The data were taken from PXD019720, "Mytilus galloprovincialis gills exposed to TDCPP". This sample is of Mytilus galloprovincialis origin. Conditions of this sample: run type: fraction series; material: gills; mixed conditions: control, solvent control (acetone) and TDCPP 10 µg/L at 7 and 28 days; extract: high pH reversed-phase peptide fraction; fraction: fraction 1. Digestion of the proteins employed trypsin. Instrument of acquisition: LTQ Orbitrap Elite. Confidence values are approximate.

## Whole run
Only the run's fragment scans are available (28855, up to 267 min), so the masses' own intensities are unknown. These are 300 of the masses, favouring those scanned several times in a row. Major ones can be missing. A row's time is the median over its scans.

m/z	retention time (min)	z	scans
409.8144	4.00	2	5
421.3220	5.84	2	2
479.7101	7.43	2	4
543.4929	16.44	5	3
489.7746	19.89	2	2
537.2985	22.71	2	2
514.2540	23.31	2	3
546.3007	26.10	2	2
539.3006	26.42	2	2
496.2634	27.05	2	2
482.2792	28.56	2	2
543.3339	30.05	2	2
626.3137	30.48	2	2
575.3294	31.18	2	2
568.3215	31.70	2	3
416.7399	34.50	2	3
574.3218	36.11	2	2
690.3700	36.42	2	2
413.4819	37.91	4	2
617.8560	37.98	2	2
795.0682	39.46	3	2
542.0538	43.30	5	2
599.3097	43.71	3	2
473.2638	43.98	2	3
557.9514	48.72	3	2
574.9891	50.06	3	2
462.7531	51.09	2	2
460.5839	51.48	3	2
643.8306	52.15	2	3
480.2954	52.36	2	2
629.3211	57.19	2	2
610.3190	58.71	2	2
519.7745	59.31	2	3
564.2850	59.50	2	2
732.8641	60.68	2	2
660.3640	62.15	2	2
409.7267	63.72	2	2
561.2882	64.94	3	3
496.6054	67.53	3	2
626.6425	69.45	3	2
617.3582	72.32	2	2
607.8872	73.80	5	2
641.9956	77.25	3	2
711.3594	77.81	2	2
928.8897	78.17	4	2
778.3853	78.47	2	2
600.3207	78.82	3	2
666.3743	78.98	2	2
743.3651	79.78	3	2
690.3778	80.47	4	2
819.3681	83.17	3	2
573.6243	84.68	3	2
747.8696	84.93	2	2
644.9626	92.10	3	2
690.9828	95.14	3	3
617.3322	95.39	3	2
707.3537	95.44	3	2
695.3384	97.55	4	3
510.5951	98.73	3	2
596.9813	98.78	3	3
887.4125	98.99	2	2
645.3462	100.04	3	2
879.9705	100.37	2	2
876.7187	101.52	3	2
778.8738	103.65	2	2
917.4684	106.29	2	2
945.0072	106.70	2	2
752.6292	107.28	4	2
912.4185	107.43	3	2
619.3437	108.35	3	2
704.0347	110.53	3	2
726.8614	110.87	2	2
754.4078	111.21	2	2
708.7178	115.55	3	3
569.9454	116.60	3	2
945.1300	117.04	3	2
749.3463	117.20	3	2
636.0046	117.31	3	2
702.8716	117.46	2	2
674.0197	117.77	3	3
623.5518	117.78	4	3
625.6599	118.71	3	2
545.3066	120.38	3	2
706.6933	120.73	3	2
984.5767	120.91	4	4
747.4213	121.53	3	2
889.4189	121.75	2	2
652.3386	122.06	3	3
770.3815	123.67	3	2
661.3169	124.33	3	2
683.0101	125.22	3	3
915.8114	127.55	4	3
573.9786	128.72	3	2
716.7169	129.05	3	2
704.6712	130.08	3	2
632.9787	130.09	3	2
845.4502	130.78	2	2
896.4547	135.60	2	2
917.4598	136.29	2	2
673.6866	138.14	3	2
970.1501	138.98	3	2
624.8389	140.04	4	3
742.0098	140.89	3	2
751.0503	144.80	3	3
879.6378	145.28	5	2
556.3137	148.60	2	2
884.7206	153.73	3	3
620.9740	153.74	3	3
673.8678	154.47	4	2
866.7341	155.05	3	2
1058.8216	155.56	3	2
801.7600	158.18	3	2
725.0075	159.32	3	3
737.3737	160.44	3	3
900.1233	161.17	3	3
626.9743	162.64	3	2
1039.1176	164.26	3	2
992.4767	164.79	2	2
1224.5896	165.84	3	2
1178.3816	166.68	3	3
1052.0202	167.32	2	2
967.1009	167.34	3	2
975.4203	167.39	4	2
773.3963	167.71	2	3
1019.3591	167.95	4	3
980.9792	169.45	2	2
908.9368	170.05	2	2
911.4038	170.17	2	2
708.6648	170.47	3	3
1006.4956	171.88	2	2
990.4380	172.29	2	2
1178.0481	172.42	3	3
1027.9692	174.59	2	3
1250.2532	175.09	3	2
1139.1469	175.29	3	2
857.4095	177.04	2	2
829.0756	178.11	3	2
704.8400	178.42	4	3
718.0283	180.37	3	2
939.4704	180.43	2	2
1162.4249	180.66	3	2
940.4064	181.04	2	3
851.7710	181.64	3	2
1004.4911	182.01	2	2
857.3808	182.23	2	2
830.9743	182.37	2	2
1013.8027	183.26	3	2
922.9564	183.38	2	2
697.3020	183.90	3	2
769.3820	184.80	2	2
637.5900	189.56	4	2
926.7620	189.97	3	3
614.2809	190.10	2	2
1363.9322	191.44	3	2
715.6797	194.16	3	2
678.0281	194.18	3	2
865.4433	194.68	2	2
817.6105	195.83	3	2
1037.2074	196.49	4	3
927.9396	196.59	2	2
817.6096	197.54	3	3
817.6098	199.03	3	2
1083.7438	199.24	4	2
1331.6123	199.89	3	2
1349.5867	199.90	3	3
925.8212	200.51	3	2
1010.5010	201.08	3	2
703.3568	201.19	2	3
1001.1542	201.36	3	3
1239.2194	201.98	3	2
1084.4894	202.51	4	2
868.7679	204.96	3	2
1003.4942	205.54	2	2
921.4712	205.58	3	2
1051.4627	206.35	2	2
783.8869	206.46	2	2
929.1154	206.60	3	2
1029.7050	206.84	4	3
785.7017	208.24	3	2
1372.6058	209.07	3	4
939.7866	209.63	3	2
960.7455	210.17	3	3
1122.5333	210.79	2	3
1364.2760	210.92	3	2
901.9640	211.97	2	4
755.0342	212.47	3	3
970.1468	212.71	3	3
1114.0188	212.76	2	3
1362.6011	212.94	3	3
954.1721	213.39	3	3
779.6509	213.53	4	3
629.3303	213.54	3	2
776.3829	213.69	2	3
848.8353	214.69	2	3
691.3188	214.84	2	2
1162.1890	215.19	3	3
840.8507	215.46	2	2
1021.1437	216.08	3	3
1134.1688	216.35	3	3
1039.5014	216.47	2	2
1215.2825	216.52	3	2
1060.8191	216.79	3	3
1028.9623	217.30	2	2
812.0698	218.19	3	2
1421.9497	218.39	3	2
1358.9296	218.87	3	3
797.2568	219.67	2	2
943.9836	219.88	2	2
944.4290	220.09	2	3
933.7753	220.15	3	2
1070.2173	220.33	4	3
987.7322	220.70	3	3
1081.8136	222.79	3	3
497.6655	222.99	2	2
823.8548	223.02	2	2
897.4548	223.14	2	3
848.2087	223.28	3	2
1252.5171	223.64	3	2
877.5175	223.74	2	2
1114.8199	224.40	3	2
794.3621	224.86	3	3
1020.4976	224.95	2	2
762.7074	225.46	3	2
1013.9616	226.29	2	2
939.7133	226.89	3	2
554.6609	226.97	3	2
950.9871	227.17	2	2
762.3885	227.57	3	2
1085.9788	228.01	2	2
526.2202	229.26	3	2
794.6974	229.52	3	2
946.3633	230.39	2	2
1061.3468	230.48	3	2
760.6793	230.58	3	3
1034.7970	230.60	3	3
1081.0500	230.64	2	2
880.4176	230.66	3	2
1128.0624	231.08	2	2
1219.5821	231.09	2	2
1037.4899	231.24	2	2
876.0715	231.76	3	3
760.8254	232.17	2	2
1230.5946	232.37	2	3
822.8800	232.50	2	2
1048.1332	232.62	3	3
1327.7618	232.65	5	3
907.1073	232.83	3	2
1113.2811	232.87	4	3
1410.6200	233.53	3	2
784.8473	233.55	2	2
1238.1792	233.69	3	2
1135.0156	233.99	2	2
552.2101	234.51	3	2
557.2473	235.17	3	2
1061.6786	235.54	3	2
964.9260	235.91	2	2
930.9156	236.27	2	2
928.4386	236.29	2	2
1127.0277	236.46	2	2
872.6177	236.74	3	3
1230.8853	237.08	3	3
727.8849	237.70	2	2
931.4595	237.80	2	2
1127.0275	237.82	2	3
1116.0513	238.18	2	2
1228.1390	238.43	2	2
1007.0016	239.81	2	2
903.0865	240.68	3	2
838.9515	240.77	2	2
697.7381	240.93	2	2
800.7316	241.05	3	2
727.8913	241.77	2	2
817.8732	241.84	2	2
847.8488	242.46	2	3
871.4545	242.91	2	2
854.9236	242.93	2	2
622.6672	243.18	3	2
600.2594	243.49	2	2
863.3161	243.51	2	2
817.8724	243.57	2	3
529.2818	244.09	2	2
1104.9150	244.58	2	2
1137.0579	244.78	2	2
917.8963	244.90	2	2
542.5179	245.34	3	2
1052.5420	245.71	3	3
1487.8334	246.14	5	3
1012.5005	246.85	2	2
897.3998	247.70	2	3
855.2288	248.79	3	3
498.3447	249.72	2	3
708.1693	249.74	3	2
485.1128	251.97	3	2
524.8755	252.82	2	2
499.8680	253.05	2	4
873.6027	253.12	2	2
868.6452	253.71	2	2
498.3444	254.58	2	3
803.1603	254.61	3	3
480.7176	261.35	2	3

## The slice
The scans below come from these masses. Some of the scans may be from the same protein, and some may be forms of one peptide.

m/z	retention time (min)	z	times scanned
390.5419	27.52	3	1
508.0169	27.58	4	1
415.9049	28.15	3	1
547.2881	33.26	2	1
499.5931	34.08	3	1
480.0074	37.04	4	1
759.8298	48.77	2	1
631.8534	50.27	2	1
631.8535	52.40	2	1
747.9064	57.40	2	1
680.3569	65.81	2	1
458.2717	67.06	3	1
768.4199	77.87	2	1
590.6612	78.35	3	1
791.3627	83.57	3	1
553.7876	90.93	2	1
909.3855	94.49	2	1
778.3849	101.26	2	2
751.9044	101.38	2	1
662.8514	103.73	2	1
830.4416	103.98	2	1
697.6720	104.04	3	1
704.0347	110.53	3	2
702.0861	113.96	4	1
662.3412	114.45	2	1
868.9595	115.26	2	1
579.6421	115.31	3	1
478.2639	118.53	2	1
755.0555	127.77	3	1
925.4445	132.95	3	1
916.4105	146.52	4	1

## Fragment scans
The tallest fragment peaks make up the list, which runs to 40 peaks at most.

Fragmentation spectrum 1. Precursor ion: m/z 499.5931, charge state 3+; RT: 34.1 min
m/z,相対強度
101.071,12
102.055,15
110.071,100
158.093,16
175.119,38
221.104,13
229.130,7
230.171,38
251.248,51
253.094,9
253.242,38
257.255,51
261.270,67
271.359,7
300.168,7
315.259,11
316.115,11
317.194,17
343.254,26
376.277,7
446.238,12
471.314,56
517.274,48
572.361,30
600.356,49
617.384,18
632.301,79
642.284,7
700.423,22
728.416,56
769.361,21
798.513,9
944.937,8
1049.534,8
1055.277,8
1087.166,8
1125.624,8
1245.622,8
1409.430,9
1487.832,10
Peak annotations: [(175.119, "y1+"), (317.194, "y3+"), (446.238, "y4+"), (517.274, "y5+"), (632.301, "y6+"), (769.361, "y7+"), (343.254, "b1+"), (471.314, "b2+"), (600.356, "b3+"), (728.416, "b4+"), (158.093, "y1-NH3+"), (229.130, "y2-NH3+"), (300.168, "y3-NH3+"), (315.259, "a1+"), (572.361, "a3+"), (700.423, "a4+"), (253.094, "int HD"), (316.115, "int DAE"), (101.071, "imm. Q"), (102.055, "imm. E"), (110.071, "imm. H"), (230.171, "whole tag")]
Candidate peptides:
* [TMT6plex]-LQEQHDAEAAR (secure)

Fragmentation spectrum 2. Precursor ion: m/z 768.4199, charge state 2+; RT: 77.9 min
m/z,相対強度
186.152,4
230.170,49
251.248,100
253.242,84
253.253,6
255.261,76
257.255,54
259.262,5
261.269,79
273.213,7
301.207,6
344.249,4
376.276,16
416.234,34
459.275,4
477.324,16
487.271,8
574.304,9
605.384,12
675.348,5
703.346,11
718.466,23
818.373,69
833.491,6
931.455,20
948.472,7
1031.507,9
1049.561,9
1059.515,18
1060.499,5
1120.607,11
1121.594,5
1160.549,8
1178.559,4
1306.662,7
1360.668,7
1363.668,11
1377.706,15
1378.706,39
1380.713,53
Peak annotations: [(376.276, "y1+"), (477.324, "y2+"), (605.384, "y3+"), (718.466, "y4+"), (833.491, "y5+"), (1049.561, "y7+"), (1120.607, "y8+"), (301.207, "b1+"), (416.234, "b2+"), (487.271, "b3+"), (574.304, "b4+"), (703.346, "b5+"), (818.373, "b6+"), (931.455, "b7+"), (1059.515, "b8+"), (273.213, "a1+"), (459.275, "a3+"), (675.348, "a5+"), (230.170, "whole tag")]
Candidate peptides:
* [TMT6plex]-ADASEDLQTK[TMT6plex] (secure)

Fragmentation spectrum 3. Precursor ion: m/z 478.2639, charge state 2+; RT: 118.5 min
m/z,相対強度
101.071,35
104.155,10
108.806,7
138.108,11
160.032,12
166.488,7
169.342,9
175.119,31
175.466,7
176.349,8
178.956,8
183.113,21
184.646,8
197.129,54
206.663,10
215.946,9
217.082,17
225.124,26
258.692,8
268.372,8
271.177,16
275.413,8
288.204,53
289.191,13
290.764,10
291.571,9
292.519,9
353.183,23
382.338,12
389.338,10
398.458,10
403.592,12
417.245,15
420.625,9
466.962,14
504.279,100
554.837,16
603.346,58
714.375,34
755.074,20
Peak annotations: none made
Candidate peptides: no confident match

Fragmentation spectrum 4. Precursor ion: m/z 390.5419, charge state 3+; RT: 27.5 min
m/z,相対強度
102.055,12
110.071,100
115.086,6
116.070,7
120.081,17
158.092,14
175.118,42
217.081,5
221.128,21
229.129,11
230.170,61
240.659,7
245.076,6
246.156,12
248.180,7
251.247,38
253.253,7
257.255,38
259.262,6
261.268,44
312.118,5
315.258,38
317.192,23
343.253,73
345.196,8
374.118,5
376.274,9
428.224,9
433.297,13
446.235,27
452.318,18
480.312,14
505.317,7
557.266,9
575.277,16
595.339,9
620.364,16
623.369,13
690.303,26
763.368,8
Peak annotations: [(175.118, "y1+"), (246.156, "y2+"), (317.192, "y3+"), (446.235, "y4+"), (575.277, "y5+"), (690.303, "y6+"), (343.253, "b1+"), (480.312, "b2+"), (240.659, "b2++"), (595.339, "b3+"), (158.092, "y1-NH3+"), (229.129, "y2-NH3+"), (428.224, "y4-H2O+"), (557.266, "y5-H2O+"), (315.258, "a1+"), (452.318, "a2+"), (217.081, "int DE-CO"), (245.076, "int DE"), (374.118, "int DEE"), (102.055, "imm. E"), (110.071, "imm. H"), (230.170, "whole tag")]
Candidate peptides:
* [TMT6plex]-LHDEEAAR (secure)

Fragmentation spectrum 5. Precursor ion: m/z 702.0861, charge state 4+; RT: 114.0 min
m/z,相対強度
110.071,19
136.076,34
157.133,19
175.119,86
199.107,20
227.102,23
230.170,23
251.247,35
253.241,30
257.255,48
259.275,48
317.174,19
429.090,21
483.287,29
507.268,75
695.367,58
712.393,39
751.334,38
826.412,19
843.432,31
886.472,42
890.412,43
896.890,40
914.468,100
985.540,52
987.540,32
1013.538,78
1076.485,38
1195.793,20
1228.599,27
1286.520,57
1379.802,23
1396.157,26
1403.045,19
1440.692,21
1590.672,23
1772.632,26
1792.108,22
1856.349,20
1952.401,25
Peak annotations: [(175.119, "y1+"), (507.268, "y4+"), (751.334, "y6+"), (896.890, "y14++"), (712.393, "b4+"), (843.432, "b5+"), (914.468, "b6+"), (1013.538, "b7+"), (890.412, "y7-NH3+"), (1076.485, "y8-NH3+"), (483.287, "b2-NH3+"), (695.367, "b4-NH3+"), (826.412, "b5-NH3+"), (886.472, "a6+"), (985.540, "a7+"), (199.107, "int PE-CO"), (227.102, "int PE"), (230.170, "whole tag")]
Candidate peptides:
* [TMT6plex]-RNPDMAVPENTEEWREDFNAR (probable)

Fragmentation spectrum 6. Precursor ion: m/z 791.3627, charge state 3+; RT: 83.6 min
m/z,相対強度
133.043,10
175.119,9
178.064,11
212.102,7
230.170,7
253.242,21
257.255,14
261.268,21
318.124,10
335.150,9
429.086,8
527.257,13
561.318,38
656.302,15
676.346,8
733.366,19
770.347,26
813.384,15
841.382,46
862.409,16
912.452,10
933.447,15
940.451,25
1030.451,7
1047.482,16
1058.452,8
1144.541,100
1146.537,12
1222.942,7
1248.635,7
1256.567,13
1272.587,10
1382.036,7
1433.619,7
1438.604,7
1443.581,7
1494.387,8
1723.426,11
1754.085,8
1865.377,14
Peak annotations: [(175.119, "y1+"), (335.150, "y2+"), (561.318, "y4+"), (676.346, "y5+"), (733.366, "y6+"), (862.409, "y7+"), (933.447, "y8+"), (1047.482, "y9+"), (1144.541, "y10+"), (527.257, "b2+"), (656.302, "b3+"), (770.347, "b4+"), (841.382, "b5+"), (940.451, "b6+"), (318.124, "y2-NH3+"), (813.384, "a5+"), (912.452, "a6+"), (212.102, "int PN"), (133.043, "imm. C(cam)"), (230.170, "whole tag")]
Candidate peptides:
* [TMT6plex]-C[Carbamidomethyl]HENAVC[Carbamidomethyl]QPNAEGDLLC[Carbamidomethyl]R (secure)

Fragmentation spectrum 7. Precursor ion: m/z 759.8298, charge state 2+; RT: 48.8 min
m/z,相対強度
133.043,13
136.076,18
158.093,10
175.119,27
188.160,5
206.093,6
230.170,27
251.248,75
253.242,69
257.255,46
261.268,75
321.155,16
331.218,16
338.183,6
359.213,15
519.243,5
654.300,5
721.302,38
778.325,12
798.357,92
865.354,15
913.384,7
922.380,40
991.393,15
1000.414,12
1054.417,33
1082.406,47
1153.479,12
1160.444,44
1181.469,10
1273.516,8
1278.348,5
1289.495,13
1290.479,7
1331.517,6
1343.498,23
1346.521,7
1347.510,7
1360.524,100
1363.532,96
Peak annotations: [(175.119, "y1+"), (338.183, "y2+"), (654.300, "y5+"), (798.357, "y7+"), (913.384, "y8+"), (1000.414, "y9+"), (1160.444, "y10+"), (359.213, "b1+"), (519.243, "b2+"), (721.302, "b4+"), (778.325, "b5+"), (865.354, "b6+"), (922.380, "b7+"), (1082.406, "b8+"), (1181.469, "b9+"), (158.093, "y1-NH3+"), (321.155, "y2-NH3+"), (331.218, "a1+"), (1054.417, "a8+"), (1153.479, "a9+"), (133.043, "imm. C(cam)"), (136.076, "imm. Y"), (230.170, "whole tag")]
Candidate peptides:
* [TMT6plex]-EC[Carbamidomethyl]SDGSGC[Carbamidomethyl]VYR (secure)

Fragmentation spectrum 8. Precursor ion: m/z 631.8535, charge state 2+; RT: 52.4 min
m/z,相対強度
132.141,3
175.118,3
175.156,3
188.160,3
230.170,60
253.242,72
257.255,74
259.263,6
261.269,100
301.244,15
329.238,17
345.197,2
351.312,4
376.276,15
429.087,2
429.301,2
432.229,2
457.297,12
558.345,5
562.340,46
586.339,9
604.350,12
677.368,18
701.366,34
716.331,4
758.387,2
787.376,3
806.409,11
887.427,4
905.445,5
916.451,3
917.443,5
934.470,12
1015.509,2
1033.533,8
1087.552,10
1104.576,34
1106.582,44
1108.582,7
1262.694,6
Peak annotations: [(376.276, "y1+"), (562.340, "y3+"), (677.368, "y4+"), (806.409, "y5+"), (934.470, "y6+"), (329.238, "b1+"), (457.297, "b2+"), (586.339, "b3+"), (701.366, "b4+"), (758.387, "b5+"), (887.427, "b6+"), (916.451, "y6-H2O+"), (917.443, "y6-NH3+"), (301.244, "a1+"), (429.301, "a2+"), (558.345, "a3+"), (1262.694, "precursor+"), (230.170, "whole tag")]
Candidate peptides:
* [TMT6plex]-VQEN[Deamidated]GEK[TMT6plex] (secure)

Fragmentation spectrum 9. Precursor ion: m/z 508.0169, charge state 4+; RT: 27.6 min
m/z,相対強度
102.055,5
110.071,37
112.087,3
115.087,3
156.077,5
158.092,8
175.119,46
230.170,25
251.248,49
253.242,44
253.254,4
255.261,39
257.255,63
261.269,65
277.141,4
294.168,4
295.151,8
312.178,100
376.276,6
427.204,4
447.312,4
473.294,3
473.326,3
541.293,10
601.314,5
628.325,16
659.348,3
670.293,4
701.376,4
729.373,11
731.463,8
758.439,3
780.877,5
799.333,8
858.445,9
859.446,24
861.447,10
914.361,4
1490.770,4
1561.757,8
Peak annotations: [(175.119, "y1+"), (312.178, "y2+"), (427.204, "y3+"), (670.293, "y5+"), (799.333, "y6+"), (914.361, "y7+"), (758.439, "b5+"), (859.446, "b11++"), (158.092, "y1-NH3+"), (294.168, "y2-H2O+"), (295.151, "y2-NH3+"), (541.293, "b3-NH3+"), (628.325, "b4-NH3+"), (473.294, "int K[TMT6plex]D"), (102.055, "imm. E"), (110.071, "imm. H"), (112.087, "imm. R-NH3"), (230.170, "whole tag")]
Candidate peptides:
* [TMT6plex]-GRDSIK[TMT6plex]DENEDHR (secure)

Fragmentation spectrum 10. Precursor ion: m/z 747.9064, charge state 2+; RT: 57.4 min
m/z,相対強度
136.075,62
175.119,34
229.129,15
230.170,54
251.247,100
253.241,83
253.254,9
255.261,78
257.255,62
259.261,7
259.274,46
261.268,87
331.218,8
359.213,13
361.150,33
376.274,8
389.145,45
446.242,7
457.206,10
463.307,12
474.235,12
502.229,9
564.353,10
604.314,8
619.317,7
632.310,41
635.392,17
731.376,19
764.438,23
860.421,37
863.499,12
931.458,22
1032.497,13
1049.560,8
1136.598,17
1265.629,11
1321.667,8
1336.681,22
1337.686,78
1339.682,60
Peak annotations: [(376.274, "y1+"), (463.307, "y2+"), (564.353, "y3+"), (635.392, "y4+"), (764.438, "y5+"), (863.499, "y6+"), (1049.560, "y8+"), (1136.598, "y9+"), (359.213, "b1+"), (446.242, "b2+"), (632.310, "b4+"), (731.376, "b5+"), (860.421, "b6+"), (931.458, "b7+"), (1032.497, "b8+"), (331.218, "a1+"), (604.314, "a4+"), (230.170, "whole tag")]
Candidate peptides:
* [TMT6plex]-ESGEVEATSK[TMT6plex] (secure)

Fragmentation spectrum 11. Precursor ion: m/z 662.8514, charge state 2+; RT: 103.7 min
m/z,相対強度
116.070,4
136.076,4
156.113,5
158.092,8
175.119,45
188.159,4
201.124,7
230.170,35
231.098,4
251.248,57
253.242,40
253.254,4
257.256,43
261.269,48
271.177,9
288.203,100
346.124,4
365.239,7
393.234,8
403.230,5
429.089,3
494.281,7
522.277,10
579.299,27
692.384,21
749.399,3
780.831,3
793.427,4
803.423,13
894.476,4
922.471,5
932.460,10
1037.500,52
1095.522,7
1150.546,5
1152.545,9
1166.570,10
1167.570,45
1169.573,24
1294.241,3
Peak annotations: [(175.119, "y1+"), (288.203, "y2+"), (403.230, "y3+"), (803.423, "y7+"), (932.460, "y8+"), (393.234, "b1+"), (522.277, "b2+"), (579.299, "b3+"), (692.384, "b4+"), (793.427, "b5+"), (922.471, "b6+"), (1037.500, "b7+"), (158.092, "y1-NH3+"), (271.177, "y2-NH3+"), (365.239, "a1+"), (494.281, "a2+"), (894.476, "a6+"), (231.098, "int TE"), (346.124, "int TED"), (136.076, "imm. Y"), (230.170, "whole tag")]
Candidate peptides:
* [TMT6plex]-YEGITEDIR (secure)

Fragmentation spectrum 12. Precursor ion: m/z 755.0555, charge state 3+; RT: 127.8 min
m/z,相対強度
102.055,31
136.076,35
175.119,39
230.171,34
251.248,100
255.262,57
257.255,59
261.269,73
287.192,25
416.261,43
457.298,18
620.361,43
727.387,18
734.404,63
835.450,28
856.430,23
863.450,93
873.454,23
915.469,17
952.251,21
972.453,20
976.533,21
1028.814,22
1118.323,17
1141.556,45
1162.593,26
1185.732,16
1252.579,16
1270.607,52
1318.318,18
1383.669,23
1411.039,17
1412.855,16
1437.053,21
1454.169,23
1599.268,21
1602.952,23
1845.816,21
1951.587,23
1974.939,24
Peak annotations: [(175.119, "y1+"), (416.261, "y3+"), (873.454, "y7+"), (287.192, "b1+"), (457.298, "b3+"), (620.361, "b4+"), (734.404, "b5+"), (863.450, "b6+"), (976.533, "b7+"), (1162.593, "b9+"), (727.387, "y6-NH3+"), (856.430, "y7-NH3+"), (1141.556, "y10-NH3+"), (1270.607, "y11-NH3+"), (835.450, "a6+"), (102.055, "imm. E"), (136.076, "imm. Y"), (230.171, "whole tag")]
Candidate peptides:
* [TMT6plex]-GIGYNELEGLDEGRDQIR (secure)

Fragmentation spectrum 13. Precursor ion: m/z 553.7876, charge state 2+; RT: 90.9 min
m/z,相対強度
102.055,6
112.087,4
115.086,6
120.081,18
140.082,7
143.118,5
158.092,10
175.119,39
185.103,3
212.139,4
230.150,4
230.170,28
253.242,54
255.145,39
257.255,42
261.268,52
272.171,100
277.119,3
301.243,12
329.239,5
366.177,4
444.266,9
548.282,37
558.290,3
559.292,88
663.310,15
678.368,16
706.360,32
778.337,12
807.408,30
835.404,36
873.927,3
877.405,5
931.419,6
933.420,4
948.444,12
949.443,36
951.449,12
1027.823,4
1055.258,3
Peak annotations: [(175.119, "y1+"), (272.171, "y2+"), (548.282, "y4+"), (663.310, "y5+"), (778.337, "y6+"), (329.239, "b1+"), (444.266, "b2+"), (559.292, "b3+"), (706.360, "b4+"), (835.404, "b5+"), (158.092, "y1-NH3+"), (255.145, "y2-NH3+"), (301.243, "a1+"), (678.368, "a4+"), (807.408, "a5+"), (277.119, "int FE"), (102.055, "imm. E"), (112.087, "imm. R-NH3"), (120.081, "imm. F"), (230.170, "whole tag")]
Candidate peptides:
* [TMT6plex]-VDDFEPR (secure)

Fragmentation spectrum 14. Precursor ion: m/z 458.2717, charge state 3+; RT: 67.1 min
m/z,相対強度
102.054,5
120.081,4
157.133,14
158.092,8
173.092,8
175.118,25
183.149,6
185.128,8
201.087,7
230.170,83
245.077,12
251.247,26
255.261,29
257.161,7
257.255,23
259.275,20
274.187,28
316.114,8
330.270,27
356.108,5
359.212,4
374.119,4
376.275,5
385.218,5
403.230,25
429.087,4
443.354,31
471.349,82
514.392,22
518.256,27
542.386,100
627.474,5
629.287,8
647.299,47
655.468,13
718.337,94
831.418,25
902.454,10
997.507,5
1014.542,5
Peak annotations: none made
Candidate peptides: unidentified

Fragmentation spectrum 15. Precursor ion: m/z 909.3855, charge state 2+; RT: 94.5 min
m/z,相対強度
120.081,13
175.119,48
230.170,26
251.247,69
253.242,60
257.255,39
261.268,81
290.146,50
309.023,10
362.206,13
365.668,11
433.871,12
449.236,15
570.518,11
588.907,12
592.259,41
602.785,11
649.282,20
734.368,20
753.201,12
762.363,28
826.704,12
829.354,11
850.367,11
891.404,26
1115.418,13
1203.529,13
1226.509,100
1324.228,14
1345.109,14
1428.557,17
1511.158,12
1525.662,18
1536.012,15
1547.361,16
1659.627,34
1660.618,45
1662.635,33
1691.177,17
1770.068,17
Peak annotations: [(175.119, "y1+"), (290.146, "y2+"), (1226.509, "y10+"), (1428.557, "y12+"), (592.259, "b3+"), (649.282, "b4+"), (762.363, "b5+"), (891.404, "b6+"), (362.206, "a1+"), (449.236, "a2+"), (734.368, "a5+"), (120.081, "imm. F"), (230.170, "whole tag")]
Candidate peptides:
* [TMT6plex]-C[Carbamidomethyl]SDGIEC[Carbamidomethyl]FSQDDR (secure)

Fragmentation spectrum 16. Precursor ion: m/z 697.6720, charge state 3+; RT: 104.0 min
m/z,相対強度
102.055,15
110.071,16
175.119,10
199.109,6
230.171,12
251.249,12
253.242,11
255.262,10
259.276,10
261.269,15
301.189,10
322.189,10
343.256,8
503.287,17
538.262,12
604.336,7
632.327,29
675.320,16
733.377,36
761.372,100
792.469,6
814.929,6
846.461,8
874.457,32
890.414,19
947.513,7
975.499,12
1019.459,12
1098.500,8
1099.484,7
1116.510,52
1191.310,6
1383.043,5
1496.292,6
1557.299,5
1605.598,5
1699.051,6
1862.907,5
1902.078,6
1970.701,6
Peak annotations: [(175.119, "y1+"), (322.189, "y2+"), (538.262, "y4+"), (675.320, "y5+"), (890.414, "y7+"), (1019.459, "y8+"), (1116.510, "y9+"), (343.256, "b1+"), (503.287, "b2+"), (632.327, "b3+"), (761.372, "b4+"), (874.457, "b5+"), (975.499, "b6+"), (1098.500, "y9-H2O+"), (1099.484, "y9-NH3+"), (604.336, "a3+"), (733.377, "a4+"), (846.461, "a5+"), (947.513, "a6+"), (199.109, "int TP"), (102.055, "imm. E"), (110.071, "imm. H"), (230.171, "whole tag")]
Candidate peptides:
* [TMT6plex]-LC[Carbamidomethyl]EELTPENTHSEFR (secure)

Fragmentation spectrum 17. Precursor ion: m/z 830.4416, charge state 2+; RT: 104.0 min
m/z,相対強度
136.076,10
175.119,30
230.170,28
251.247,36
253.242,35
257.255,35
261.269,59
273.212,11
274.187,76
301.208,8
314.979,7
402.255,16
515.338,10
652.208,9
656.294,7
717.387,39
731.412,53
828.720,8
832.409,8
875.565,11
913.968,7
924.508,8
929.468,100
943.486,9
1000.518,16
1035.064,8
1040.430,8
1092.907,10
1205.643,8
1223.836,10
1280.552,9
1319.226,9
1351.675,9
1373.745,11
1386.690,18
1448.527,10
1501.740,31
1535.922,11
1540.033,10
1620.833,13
Peak annotations: [(175.119, "y1+"), (274.187, "y2+"), (717.387, "y7+"), (832.409, "y8+"), (929.468, "y9+"), (301.208, "b1+"), (402.255, "b2+"), (515.338, "b3+"), (731.412, "b5+"), (943.486, "b7+"), (1000.518, "b8+"), (1386.690, "b12+"), (273.212, "a1+"), (230.170, "whole tag")]
Candidate peptides:
* [TMT6plex]-ATLTDPN[Deamidated]GATVDVR (secure)

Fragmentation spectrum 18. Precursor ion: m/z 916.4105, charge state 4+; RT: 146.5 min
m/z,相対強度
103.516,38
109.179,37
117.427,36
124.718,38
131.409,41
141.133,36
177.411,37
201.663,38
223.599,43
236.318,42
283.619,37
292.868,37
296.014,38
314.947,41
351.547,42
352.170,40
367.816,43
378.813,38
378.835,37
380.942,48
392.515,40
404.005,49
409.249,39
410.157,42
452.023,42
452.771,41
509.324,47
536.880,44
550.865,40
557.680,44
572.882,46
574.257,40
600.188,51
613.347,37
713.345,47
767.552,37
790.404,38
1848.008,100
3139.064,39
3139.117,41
Peak annotations: none made
Candidate peptides: unassigned

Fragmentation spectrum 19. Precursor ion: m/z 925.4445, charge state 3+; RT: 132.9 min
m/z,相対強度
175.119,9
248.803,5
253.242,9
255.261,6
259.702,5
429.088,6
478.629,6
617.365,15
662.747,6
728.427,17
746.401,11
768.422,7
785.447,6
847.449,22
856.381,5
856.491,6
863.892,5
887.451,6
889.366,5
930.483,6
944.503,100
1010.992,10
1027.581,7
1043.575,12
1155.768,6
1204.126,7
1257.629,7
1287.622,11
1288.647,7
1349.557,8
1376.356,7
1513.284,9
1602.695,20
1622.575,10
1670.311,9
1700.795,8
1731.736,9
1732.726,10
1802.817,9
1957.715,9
Peak annotations: [(175.119, "y1+"), (617.365, "y5+"), (746.401, "y6+"), (847.449, "y7+"), (944.503, "y8+"), (1043.575, "y9+"), (1287.622, "y11+"), (728.427, "b4+"), (785.447, "b5+"), (1027.581, "b7+"), (1257.629, "b9+"), (1602.695, "b12+"), (1731.736, "b13+"), (768.422, "b5-NH3+"), (1732.726, "b13+ iso1")]
Candidate peptides:
* [TMT6plex]-RINDGLEDDDDDEVPTESLIER (secure)

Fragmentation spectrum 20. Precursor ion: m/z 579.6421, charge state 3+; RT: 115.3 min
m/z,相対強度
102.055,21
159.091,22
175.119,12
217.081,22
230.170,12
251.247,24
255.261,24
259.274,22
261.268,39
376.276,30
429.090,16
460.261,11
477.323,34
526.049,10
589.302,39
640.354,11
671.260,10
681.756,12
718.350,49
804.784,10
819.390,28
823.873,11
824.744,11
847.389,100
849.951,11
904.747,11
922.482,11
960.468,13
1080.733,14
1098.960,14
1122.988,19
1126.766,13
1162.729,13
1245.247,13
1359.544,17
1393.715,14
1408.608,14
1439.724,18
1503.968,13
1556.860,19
Peak annotations: [(376.276, "y1+"), (477.323, "y2+"), (460.261, "b2+"), (589.302, "b3+"), (718.350, "b4+"), (847.389, "b5+"), (960.468, "b6+"), (819.390, "a5+"), (102.055, "imm. E"), (159.091, "imm. W"), (230.170, "whole tag")]
Candidate peptides:
* [TMT6plex]-ETEEEINWTK[TMT6plex] (secure)

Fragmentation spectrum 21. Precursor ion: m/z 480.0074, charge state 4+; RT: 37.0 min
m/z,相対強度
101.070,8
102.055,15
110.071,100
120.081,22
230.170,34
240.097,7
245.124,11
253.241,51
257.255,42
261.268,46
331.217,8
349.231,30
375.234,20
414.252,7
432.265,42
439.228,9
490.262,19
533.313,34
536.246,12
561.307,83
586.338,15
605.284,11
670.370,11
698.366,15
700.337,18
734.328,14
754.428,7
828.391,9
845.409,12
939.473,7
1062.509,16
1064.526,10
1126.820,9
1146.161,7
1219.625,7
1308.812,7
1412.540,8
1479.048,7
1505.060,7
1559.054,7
Peak annotations: [(375.234, "y3+"), (490.262, "y4+"), (605.284, "y5+"), (734.328, "y6+"), (331.217, "b1+"), (432.265, "b2+"), (561.307, "b3+"), (698.366, "b4+"), (245.124, "y2-NH3+"), (414.252, "b2-H2O+"), (533.313, "a3+"), (670.370, "a4+"), (101.070, "imm. Q"), (102.055, "imm. E"), (110.071, "imm. H"), (230.170, "whole tag")]
Candidate peptides:
* [TMT6plex]-TTEHQK[TMT6plex]EDDLSR (secure)

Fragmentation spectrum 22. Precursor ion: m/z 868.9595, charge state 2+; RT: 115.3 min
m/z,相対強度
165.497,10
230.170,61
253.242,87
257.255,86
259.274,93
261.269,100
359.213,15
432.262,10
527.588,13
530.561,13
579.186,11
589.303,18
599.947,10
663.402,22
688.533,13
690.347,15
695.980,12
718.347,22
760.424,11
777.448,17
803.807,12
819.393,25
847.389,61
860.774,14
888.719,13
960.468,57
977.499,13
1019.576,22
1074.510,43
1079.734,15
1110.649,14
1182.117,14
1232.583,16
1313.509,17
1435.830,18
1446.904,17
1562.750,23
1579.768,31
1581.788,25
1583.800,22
Same neutral mass as scan 20, at another charge and at about the same time. The peaks in common include scan 20's b3+, b4+, b5+ and b6+.
Peak annotations: [(663.402, "y3+"), (777.448, "y4+"), (1019.576, "y6+"), (359.213, "b1+"), (589.303, "b3+"), (718.347, "b4+"), (847.389, "b5+"), (960.468, "b6+"), (1074.510, "b7+"), (760.424, "y4-NH3+"), (432.262, "a2+"), (690.347, "a4+"), (819.393, "a5+"), (230.170, "whole tag")]
Candidate peptides:
* [TMT6plex]-ETEEEINWTK[TMT6plex] (secure)

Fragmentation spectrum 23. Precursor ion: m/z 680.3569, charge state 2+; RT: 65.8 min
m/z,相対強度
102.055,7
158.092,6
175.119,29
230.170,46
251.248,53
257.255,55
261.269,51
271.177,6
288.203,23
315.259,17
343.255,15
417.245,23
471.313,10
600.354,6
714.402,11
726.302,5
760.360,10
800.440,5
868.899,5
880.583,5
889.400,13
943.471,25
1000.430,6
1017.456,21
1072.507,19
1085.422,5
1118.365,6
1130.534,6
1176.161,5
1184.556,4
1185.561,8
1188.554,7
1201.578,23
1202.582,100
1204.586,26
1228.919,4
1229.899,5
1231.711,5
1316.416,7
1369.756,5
Peak annotations: [(175.119, "y1+"), (288.203, "y2+"), (417.245, "y3+"), (760.360, "y6+"), (889.400, "y7+"), (1017.456, "y8+"), (343.255, "b1+"), (471.313, "b2+"), (600.354, "b3+"), (714.402, "b4+"), (943.471, "b6+"), (1072.507, "b7+"), (158.092, "y1-NH3+"), (271.177, "y2-NH3+"), (1000.430, "y8-NH3+"), (315.259, "a1+"), (102.055, "imm. E"), (230.170, "whole tag")]
Candidate peptides:
* [TMT6plex]-IQENNDELR (secure)

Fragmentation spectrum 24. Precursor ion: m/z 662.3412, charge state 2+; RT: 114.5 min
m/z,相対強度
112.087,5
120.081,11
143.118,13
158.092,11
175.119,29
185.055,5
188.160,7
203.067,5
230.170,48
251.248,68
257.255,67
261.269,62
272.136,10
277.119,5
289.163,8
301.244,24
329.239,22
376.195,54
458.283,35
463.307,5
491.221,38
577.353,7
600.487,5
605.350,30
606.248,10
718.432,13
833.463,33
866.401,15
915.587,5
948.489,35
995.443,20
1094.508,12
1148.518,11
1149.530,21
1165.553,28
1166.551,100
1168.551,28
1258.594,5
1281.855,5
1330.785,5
Peak annotations: [(175.119, "y1+"), (289.163, "y2+"), (376.195, "y3+"), (491.221, "y4+"), (606.248, "y5+"), (866.401, "y7+"), (995.443, "y8+"), (329.239, "b1+"), (458.283, "b2+"), (605.350, "b3+"), (718.432, "b4+"), (833.463, "b5+"), (948.489, "b6+"), (158.092, "y1-NH3+"), (272.136, "y2-NH3+"), (301.244, "a1+"), (577.353, "a3+"), (185.055, "int DS-H2O"), (203.067, "int DS"), (277.119, "int EF"), (112.087, "imm. R-NH3"), (120.081, "imm. F"), (230.170, "whole tag")]
Candidate peptides:
* [TMT6plex]-VEFLDDSNR (secure)

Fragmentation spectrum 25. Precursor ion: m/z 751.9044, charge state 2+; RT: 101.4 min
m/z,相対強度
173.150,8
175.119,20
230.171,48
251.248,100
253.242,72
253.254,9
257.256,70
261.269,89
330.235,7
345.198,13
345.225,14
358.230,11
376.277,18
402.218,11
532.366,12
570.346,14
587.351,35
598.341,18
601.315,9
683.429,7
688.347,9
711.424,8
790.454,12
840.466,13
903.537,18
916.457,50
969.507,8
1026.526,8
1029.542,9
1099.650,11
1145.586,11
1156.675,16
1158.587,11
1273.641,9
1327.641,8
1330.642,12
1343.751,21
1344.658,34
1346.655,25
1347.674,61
Peak annotations: [(175.119, "y1+"), (345.225, "y3+"), (587.351, "y5+"), (1145.586, "y10+"), (358.230, "b1+"), (601.315, "b3+"), (688.347, "b4+"), (916.457, "b6+"), (1029.542, "b7+"), (1158.587, "b8+"), (330.235, "a1+"), (230.171, "whole tag")]
Candidate peptides:
* [TMT6plex]-QNESLDLEAVR (secure)

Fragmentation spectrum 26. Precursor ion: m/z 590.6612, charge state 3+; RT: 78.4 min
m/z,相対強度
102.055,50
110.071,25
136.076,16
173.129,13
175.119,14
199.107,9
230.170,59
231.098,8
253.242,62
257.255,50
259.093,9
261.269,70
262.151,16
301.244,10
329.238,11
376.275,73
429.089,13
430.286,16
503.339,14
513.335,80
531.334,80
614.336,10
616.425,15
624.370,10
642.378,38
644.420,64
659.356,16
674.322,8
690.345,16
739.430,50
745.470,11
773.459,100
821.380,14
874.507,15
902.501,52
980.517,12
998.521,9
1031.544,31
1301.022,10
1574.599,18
Peak annotations: [(376.275, "y1+"), (513.335, "y2+"), (642.378, "y3+"), (739.430, "y4+"), (329.238, "b1+"), (430.286, "b2+"), (531.334, "b3+"), (644.420, "b4+"), (773.459, "b5+"), (902.501, "b6+"), (1031.544, "b7+"), (624.370, "y3-H2O+"), (301.244, "a1+"), (503.339, "a3+"), (616.425, "a4+"), (745.470, "a5+"), (874.507, "a6+"), (231.098, "int EE-CO"), (259.093, "int EE"), (102.055, "imm. E"), (110.071, "imm. H"), (230.170, "whole tag")]
Candidate peptides:
* [TMT6plex]-VTTIEEEPEHK[TMT6plex] (secure)

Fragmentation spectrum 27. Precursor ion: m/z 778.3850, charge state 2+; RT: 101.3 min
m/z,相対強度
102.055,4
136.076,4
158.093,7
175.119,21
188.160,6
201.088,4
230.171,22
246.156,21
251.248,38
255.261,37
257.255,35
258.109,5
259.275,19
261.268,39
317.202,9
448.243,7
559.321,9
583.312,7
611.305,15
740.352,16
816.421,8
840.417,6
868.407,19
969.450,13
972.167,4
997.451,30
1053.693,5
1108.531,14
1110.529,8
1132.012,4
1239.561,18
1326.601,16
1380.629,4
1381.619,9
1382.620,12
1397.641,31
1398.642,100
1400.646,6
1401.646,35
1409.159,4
Peak annotations: [(175.119, "y1+"), (246.156, "y2+"), (559.321, "y5+"), (816.421, "y7+"), (1108.531, "y9+"), (1239.561, "y10+"), (317.202, "b1+"), (448.243, "b2+"), (611.305, "b3+"), (740.352, "b4+"), (868.407, "b5+"), (997.451, "b6+"), (1110.529, "b7+"), (158.093, "y1-NH3+"), (583.312, "a3+"), (840.417, "a5+"), (969.450, "a6+"), (102.055, "imm. E"), (136.076, "imm. Y"), (230.171, "whole tag")]
Candidate peptides:
* [TMT6plex]-SMYEQELAEAR (secure)

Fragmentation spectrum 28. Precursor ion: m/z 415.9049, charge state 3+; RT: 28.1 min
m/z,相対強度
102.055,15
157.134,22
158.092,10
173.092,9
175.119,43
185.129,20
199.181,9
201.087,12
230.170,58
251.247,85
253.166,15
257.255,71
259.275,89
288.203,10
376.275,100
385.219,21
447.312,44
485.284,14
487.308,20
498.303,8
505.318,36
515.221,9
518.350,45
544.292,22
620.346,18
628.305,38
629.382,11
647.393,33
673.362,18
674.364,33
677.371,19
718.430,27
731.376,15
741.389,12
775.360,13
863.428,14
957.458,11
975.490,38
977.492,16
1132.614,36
Peak annotations: [(376.275, "y1+"), (505.318, "y2+"), (253.166, "y2++"), (620.346, "y3+"), (863.428, "y5+"), (1132.614, "y7+"), (498.303, "b4+"), (741.389, "b6+"), (487.308, "y2-H2O+"), (731.376, "y4-NH3+"), (199.181, "a2+"), (385.219, "int LRD"), (515.221, "int RDQD"), (102.055, "imm. E"), (230.170, "whole tag")]
Candidate peptides:
* ILRDQDEK[TMT6plex] (secure)

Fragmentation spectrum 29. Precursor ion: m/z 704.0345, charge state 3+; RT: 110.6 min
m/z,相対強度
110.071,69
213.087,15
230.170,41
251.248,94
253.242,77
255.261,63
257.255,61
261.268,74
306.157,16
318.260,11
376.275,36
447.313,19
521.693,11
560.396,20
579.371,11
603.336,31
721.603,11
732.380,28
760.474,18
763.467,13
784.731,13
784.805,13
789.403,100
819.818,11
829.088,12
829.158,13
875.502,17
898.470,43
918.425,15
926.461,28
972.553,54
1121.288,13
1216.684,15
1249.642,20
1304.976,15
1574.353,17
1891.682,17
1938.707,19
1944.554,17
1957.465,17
Peak annotations: [(376.275, "y1+"), (447.313, "y2+"), (560.396, "y3+"), (760.474, "y5+"), (875.502, "y6+"), (972.553, "y7+"), (603.336, "b3+"), (732.380, "b4+"), (789.403, "b5+"), (926.461, "b6+"), (898.470, "a6+"), (110.071, "imm. H"), (230.170, "whole tag")]
Candidate peptides:
* [TMT6plex]-LMEEGHPDPDAELAK[TMT6plex] (secure)

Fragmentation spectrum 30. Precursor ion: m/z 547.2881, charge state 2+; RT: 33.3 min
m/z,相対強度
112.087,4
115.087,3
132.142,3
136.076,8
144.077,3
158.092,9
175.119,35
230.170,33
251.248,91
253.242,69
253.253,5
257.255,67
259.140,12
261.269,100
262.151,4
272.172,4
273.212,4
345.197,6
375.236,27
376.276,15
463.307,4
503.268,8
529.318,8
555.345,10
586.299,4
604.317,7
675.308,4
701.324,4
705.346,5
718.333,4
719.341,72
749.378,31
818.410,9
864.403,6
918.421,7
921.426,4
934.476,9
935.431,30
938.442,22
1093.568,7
Peak annotations: [(175.119, "y1+"), (375.236, "y3+"), (749.378, "y7+"), (345.197, "b1+"), (503.268, "b3+"), (604.317, "b4+"), (719.341, "b5+"), (818.410, "b6+"), (158.092, "y1-NH3+"), (259.140, "y2-NH3+"), (586.299, "b4-H2O+"), (701.324, "b5-H2O+"), (1093.568, "precursor+"), (112.087, "imm. R-NH3"), (230.170, "whole tag")]
Candidate peptides:
* [TMT6plex]-DGTTDVTR (secure)

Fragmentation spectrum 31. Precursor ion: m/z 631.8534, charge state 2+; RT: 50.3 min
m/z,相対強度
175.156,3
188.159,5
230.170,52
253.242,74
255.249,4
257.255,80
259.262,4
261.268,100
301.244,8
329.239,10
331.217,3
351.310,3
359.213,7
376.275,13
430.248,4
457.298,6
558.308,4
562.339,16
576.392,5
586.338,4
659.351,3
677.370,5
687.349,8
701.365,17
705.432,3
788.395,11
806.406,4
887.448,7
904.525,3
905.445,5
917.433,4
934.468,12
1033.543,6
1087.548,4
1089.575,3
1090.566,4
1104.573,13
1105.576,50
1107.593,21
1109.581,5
Same precursor as scan 8, but 2 min earlier. The peaks in common include that scan's b2+, b3+, b4+, y1+, y3+, y4+, y5+ and y6+.
Peak annotations: [(376.275, "y1+"), (562.339, "y3+"), (677.370, "y4+"), (806.406, "y5+"), (934.468, "y6+"), (329.239, "b1+"), (457.298, "b2+"), (586.338, "b3+"), (701.365, "b4+"), (659.351, "y4-H2O+"), (788.395, "y5-H2O+"), (917.433, "y6-NH3+"), (301.244, "a1+"), (230.170, "whole tag")]
Candidate peptides:
* [TMT6plex]-VQEN[Deamidated]GEK[TMT6plex] (secure)

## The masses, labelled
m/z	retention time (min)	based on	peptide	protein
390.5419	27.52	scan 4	[TMT6plex]-LHDEEAAR	Uncharacterized protein (A0A8B6DI09)
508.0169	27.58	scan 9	[TMT6plex]-GRDSIK[TMT6plex]DENEDHR	glutamine--fructose-6-phosphate transaminase (isomerizing) (A0A8B6EZL0)
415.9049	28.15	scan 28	ILRDQDEK[TMT6plex]	Lupus La protein (A0A8B6G660)
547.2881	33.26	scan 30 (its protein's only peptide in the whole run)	[TMT6plex]-DGTTDVTR	Xaa-Pro aminopeptidase (A0A8B6FBV0) (rests on one peptide)
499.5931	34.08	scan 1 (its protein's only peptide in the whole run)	[TMT6plex]-LQEQHDAEAAR	Selenoprotein S (A0A8B6DUZ4) (rests on one peptide)
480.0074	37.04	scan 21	[TMT6plex]-TTEHQK[TMT6plex]EDDLSR	Charged multivesicular body protein 1 (A0A8B6G3E3)
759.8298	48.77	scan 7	[TMT6plex]-EC[Carbamidomethyl]SDGSGC[Carbamidomethyl]VYR	Uncharacterized protein (A0A8B6EJW0)
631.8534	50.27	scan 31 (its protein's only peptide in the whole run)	[TMT6plex]-VQEN[Deamidated]GEK[TMT6plex]	Large ribosomal subunit protein eL21 (A0A8B6DM16) (rests on one peptide)
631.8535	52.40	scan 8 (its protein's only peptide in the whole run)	[TMT6plex]-VQEN[Deamidated]GEK[TMT6plex]	Large ribosomal subunit protein eL21 (A0A8B6DM16) (rests on one peptide)
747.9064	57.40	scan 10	[TMT6plex]-ESGEVEATSK[TMT6plex]	Dynein axonemal heavy chain 7 (A0A8B6FCI2)
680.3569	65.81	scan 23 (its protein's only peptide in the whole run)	[TMT6plex]-IQENNDELR	Tropomodulin (A0A8B6EPT1) (rests on one peptide)
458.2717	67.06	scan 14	unlabelled	-
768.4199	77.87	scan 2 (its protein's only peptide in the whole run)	[TMT6plex]-ADASEDLQTK[TMT6plex]	Sperm-associated antigen 6 (A0A8B6GL71) (rests on one peptide)
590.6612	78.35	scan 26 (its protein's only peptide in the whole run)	[TMT6plex]-VTTIEEEPEHK[TMT6plex]	Reticulon-like protein (A0A8B6EAE0) (rests on one peptide)
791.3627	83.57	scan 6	[TMT6plex]-C[Carbamidomethyl]HENAVC[Carbamidomethyl]QPNAEGDLLC[Carbamidomethyl]R	Uncharacterized protein (A0A8B6ERS9)
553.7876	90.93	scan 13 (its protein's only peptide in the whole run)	[TMT6plex]-VDDFEPR	Tumor necrosis factor ligand superfamily member 10 (A0A8B6DWZ2) (rests on one peptide)
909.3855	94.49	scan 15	[TMT6plex]-C[Carbamidomethyl]SDGIEC[Carbamidomethyl]FSQDDR	Uncharacterized protein (A0A8B6EJW0)
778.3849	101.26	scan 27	[TMT6plex]-SMYEQELAEAR	Neurofilament medium polypeptide (Neurofilament 3) (A0A8B6BJC2)
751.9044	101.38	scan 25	[TMT6plex]-QNESLDLEAVR	Dynein heavy chain, axonemal (A0A8B6E1I1)
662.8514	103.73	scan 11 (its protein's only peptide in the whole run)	[TMT6plex]-YEGITEDIR	VWFA domain-containing protein (A0A8B6F364) (rests on one peptide)
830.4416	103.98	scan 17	[TMT6plex]-ATLTDPN[Deamidated]GATVDVR	Uncharacterized protein (A0A8B6ENC1)
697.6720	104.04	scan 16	[TMT6plex]-LC[Carbamidomethyl]EELTPENTHSEFR	Dynein axonemal heavy chain 7 (A0A8B6FCI2)
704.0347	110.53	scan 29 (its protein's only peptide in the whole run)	[TMT6plex]-LMEEGHPDPDAELAK[TMT6plex]	RNA-binding protein 25 (A0A8B6GAV0) (rests on one peptide)
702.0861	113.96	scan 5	[TMT6plex]-RNPDMAVPENTEEWREDFNAR	Lupus La protein (A0A8B6G660)
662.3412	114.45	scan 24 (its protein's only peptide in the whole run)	[TMT6plex]-VEFLDDSNR	Small ribosomal subunit protein eS28 (A0A3L5TR56) (rests on one peptide)
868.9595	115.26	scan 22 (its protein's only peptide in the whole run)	[TMT6plex]-ETEEEINWTK[TMT6plex]	Uncharacterized protein (A0A8B6CHE2) (rests on one peptide)
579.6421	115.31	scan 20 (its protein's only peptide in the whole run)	[TMT6plex]-ETEEEINWTK[TMT6plex]	Uncharacterized protein (A0A8B6CHE2) (rests on one peptide)
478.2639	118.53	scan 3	unlabelled	-
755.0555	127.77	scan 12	[TMT6plex]-GIGYNELEGLDEGRDQIR	Cytosol aminopeptidase (A0A8B6DRY9)
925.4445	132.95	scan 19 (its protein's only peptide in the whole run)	[TMT6plex]-RINDGLEDDDDDEVPTESLIER	Nuclear cap-binding protein subunit 1 (A0A8B6H214) (rests on one peptide)
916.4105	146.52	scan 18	unlabelled	-

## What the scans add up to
- Scans 5 and 28: 2 peptides of Lupus La protein (MGAL_10B084019, A0A8B6G660). These scans cover residues 132-152 and 361-368 of its 416 residues.
- Scans 7 and 15: 2 peptides of Uncharacterized protein (MGAL_10B031612, A0A8B6EJW0). These scans cover residues 30-40 and 115-127 of its 379 residues.
- Scans 10 and 16: 2 peptides of Dynein axonemal heavy chain 7 (MGAL_10B016039, A0A8B6FCI2). These scans cover residues 2613-2622 and 3484-3498 of its 4006 residues.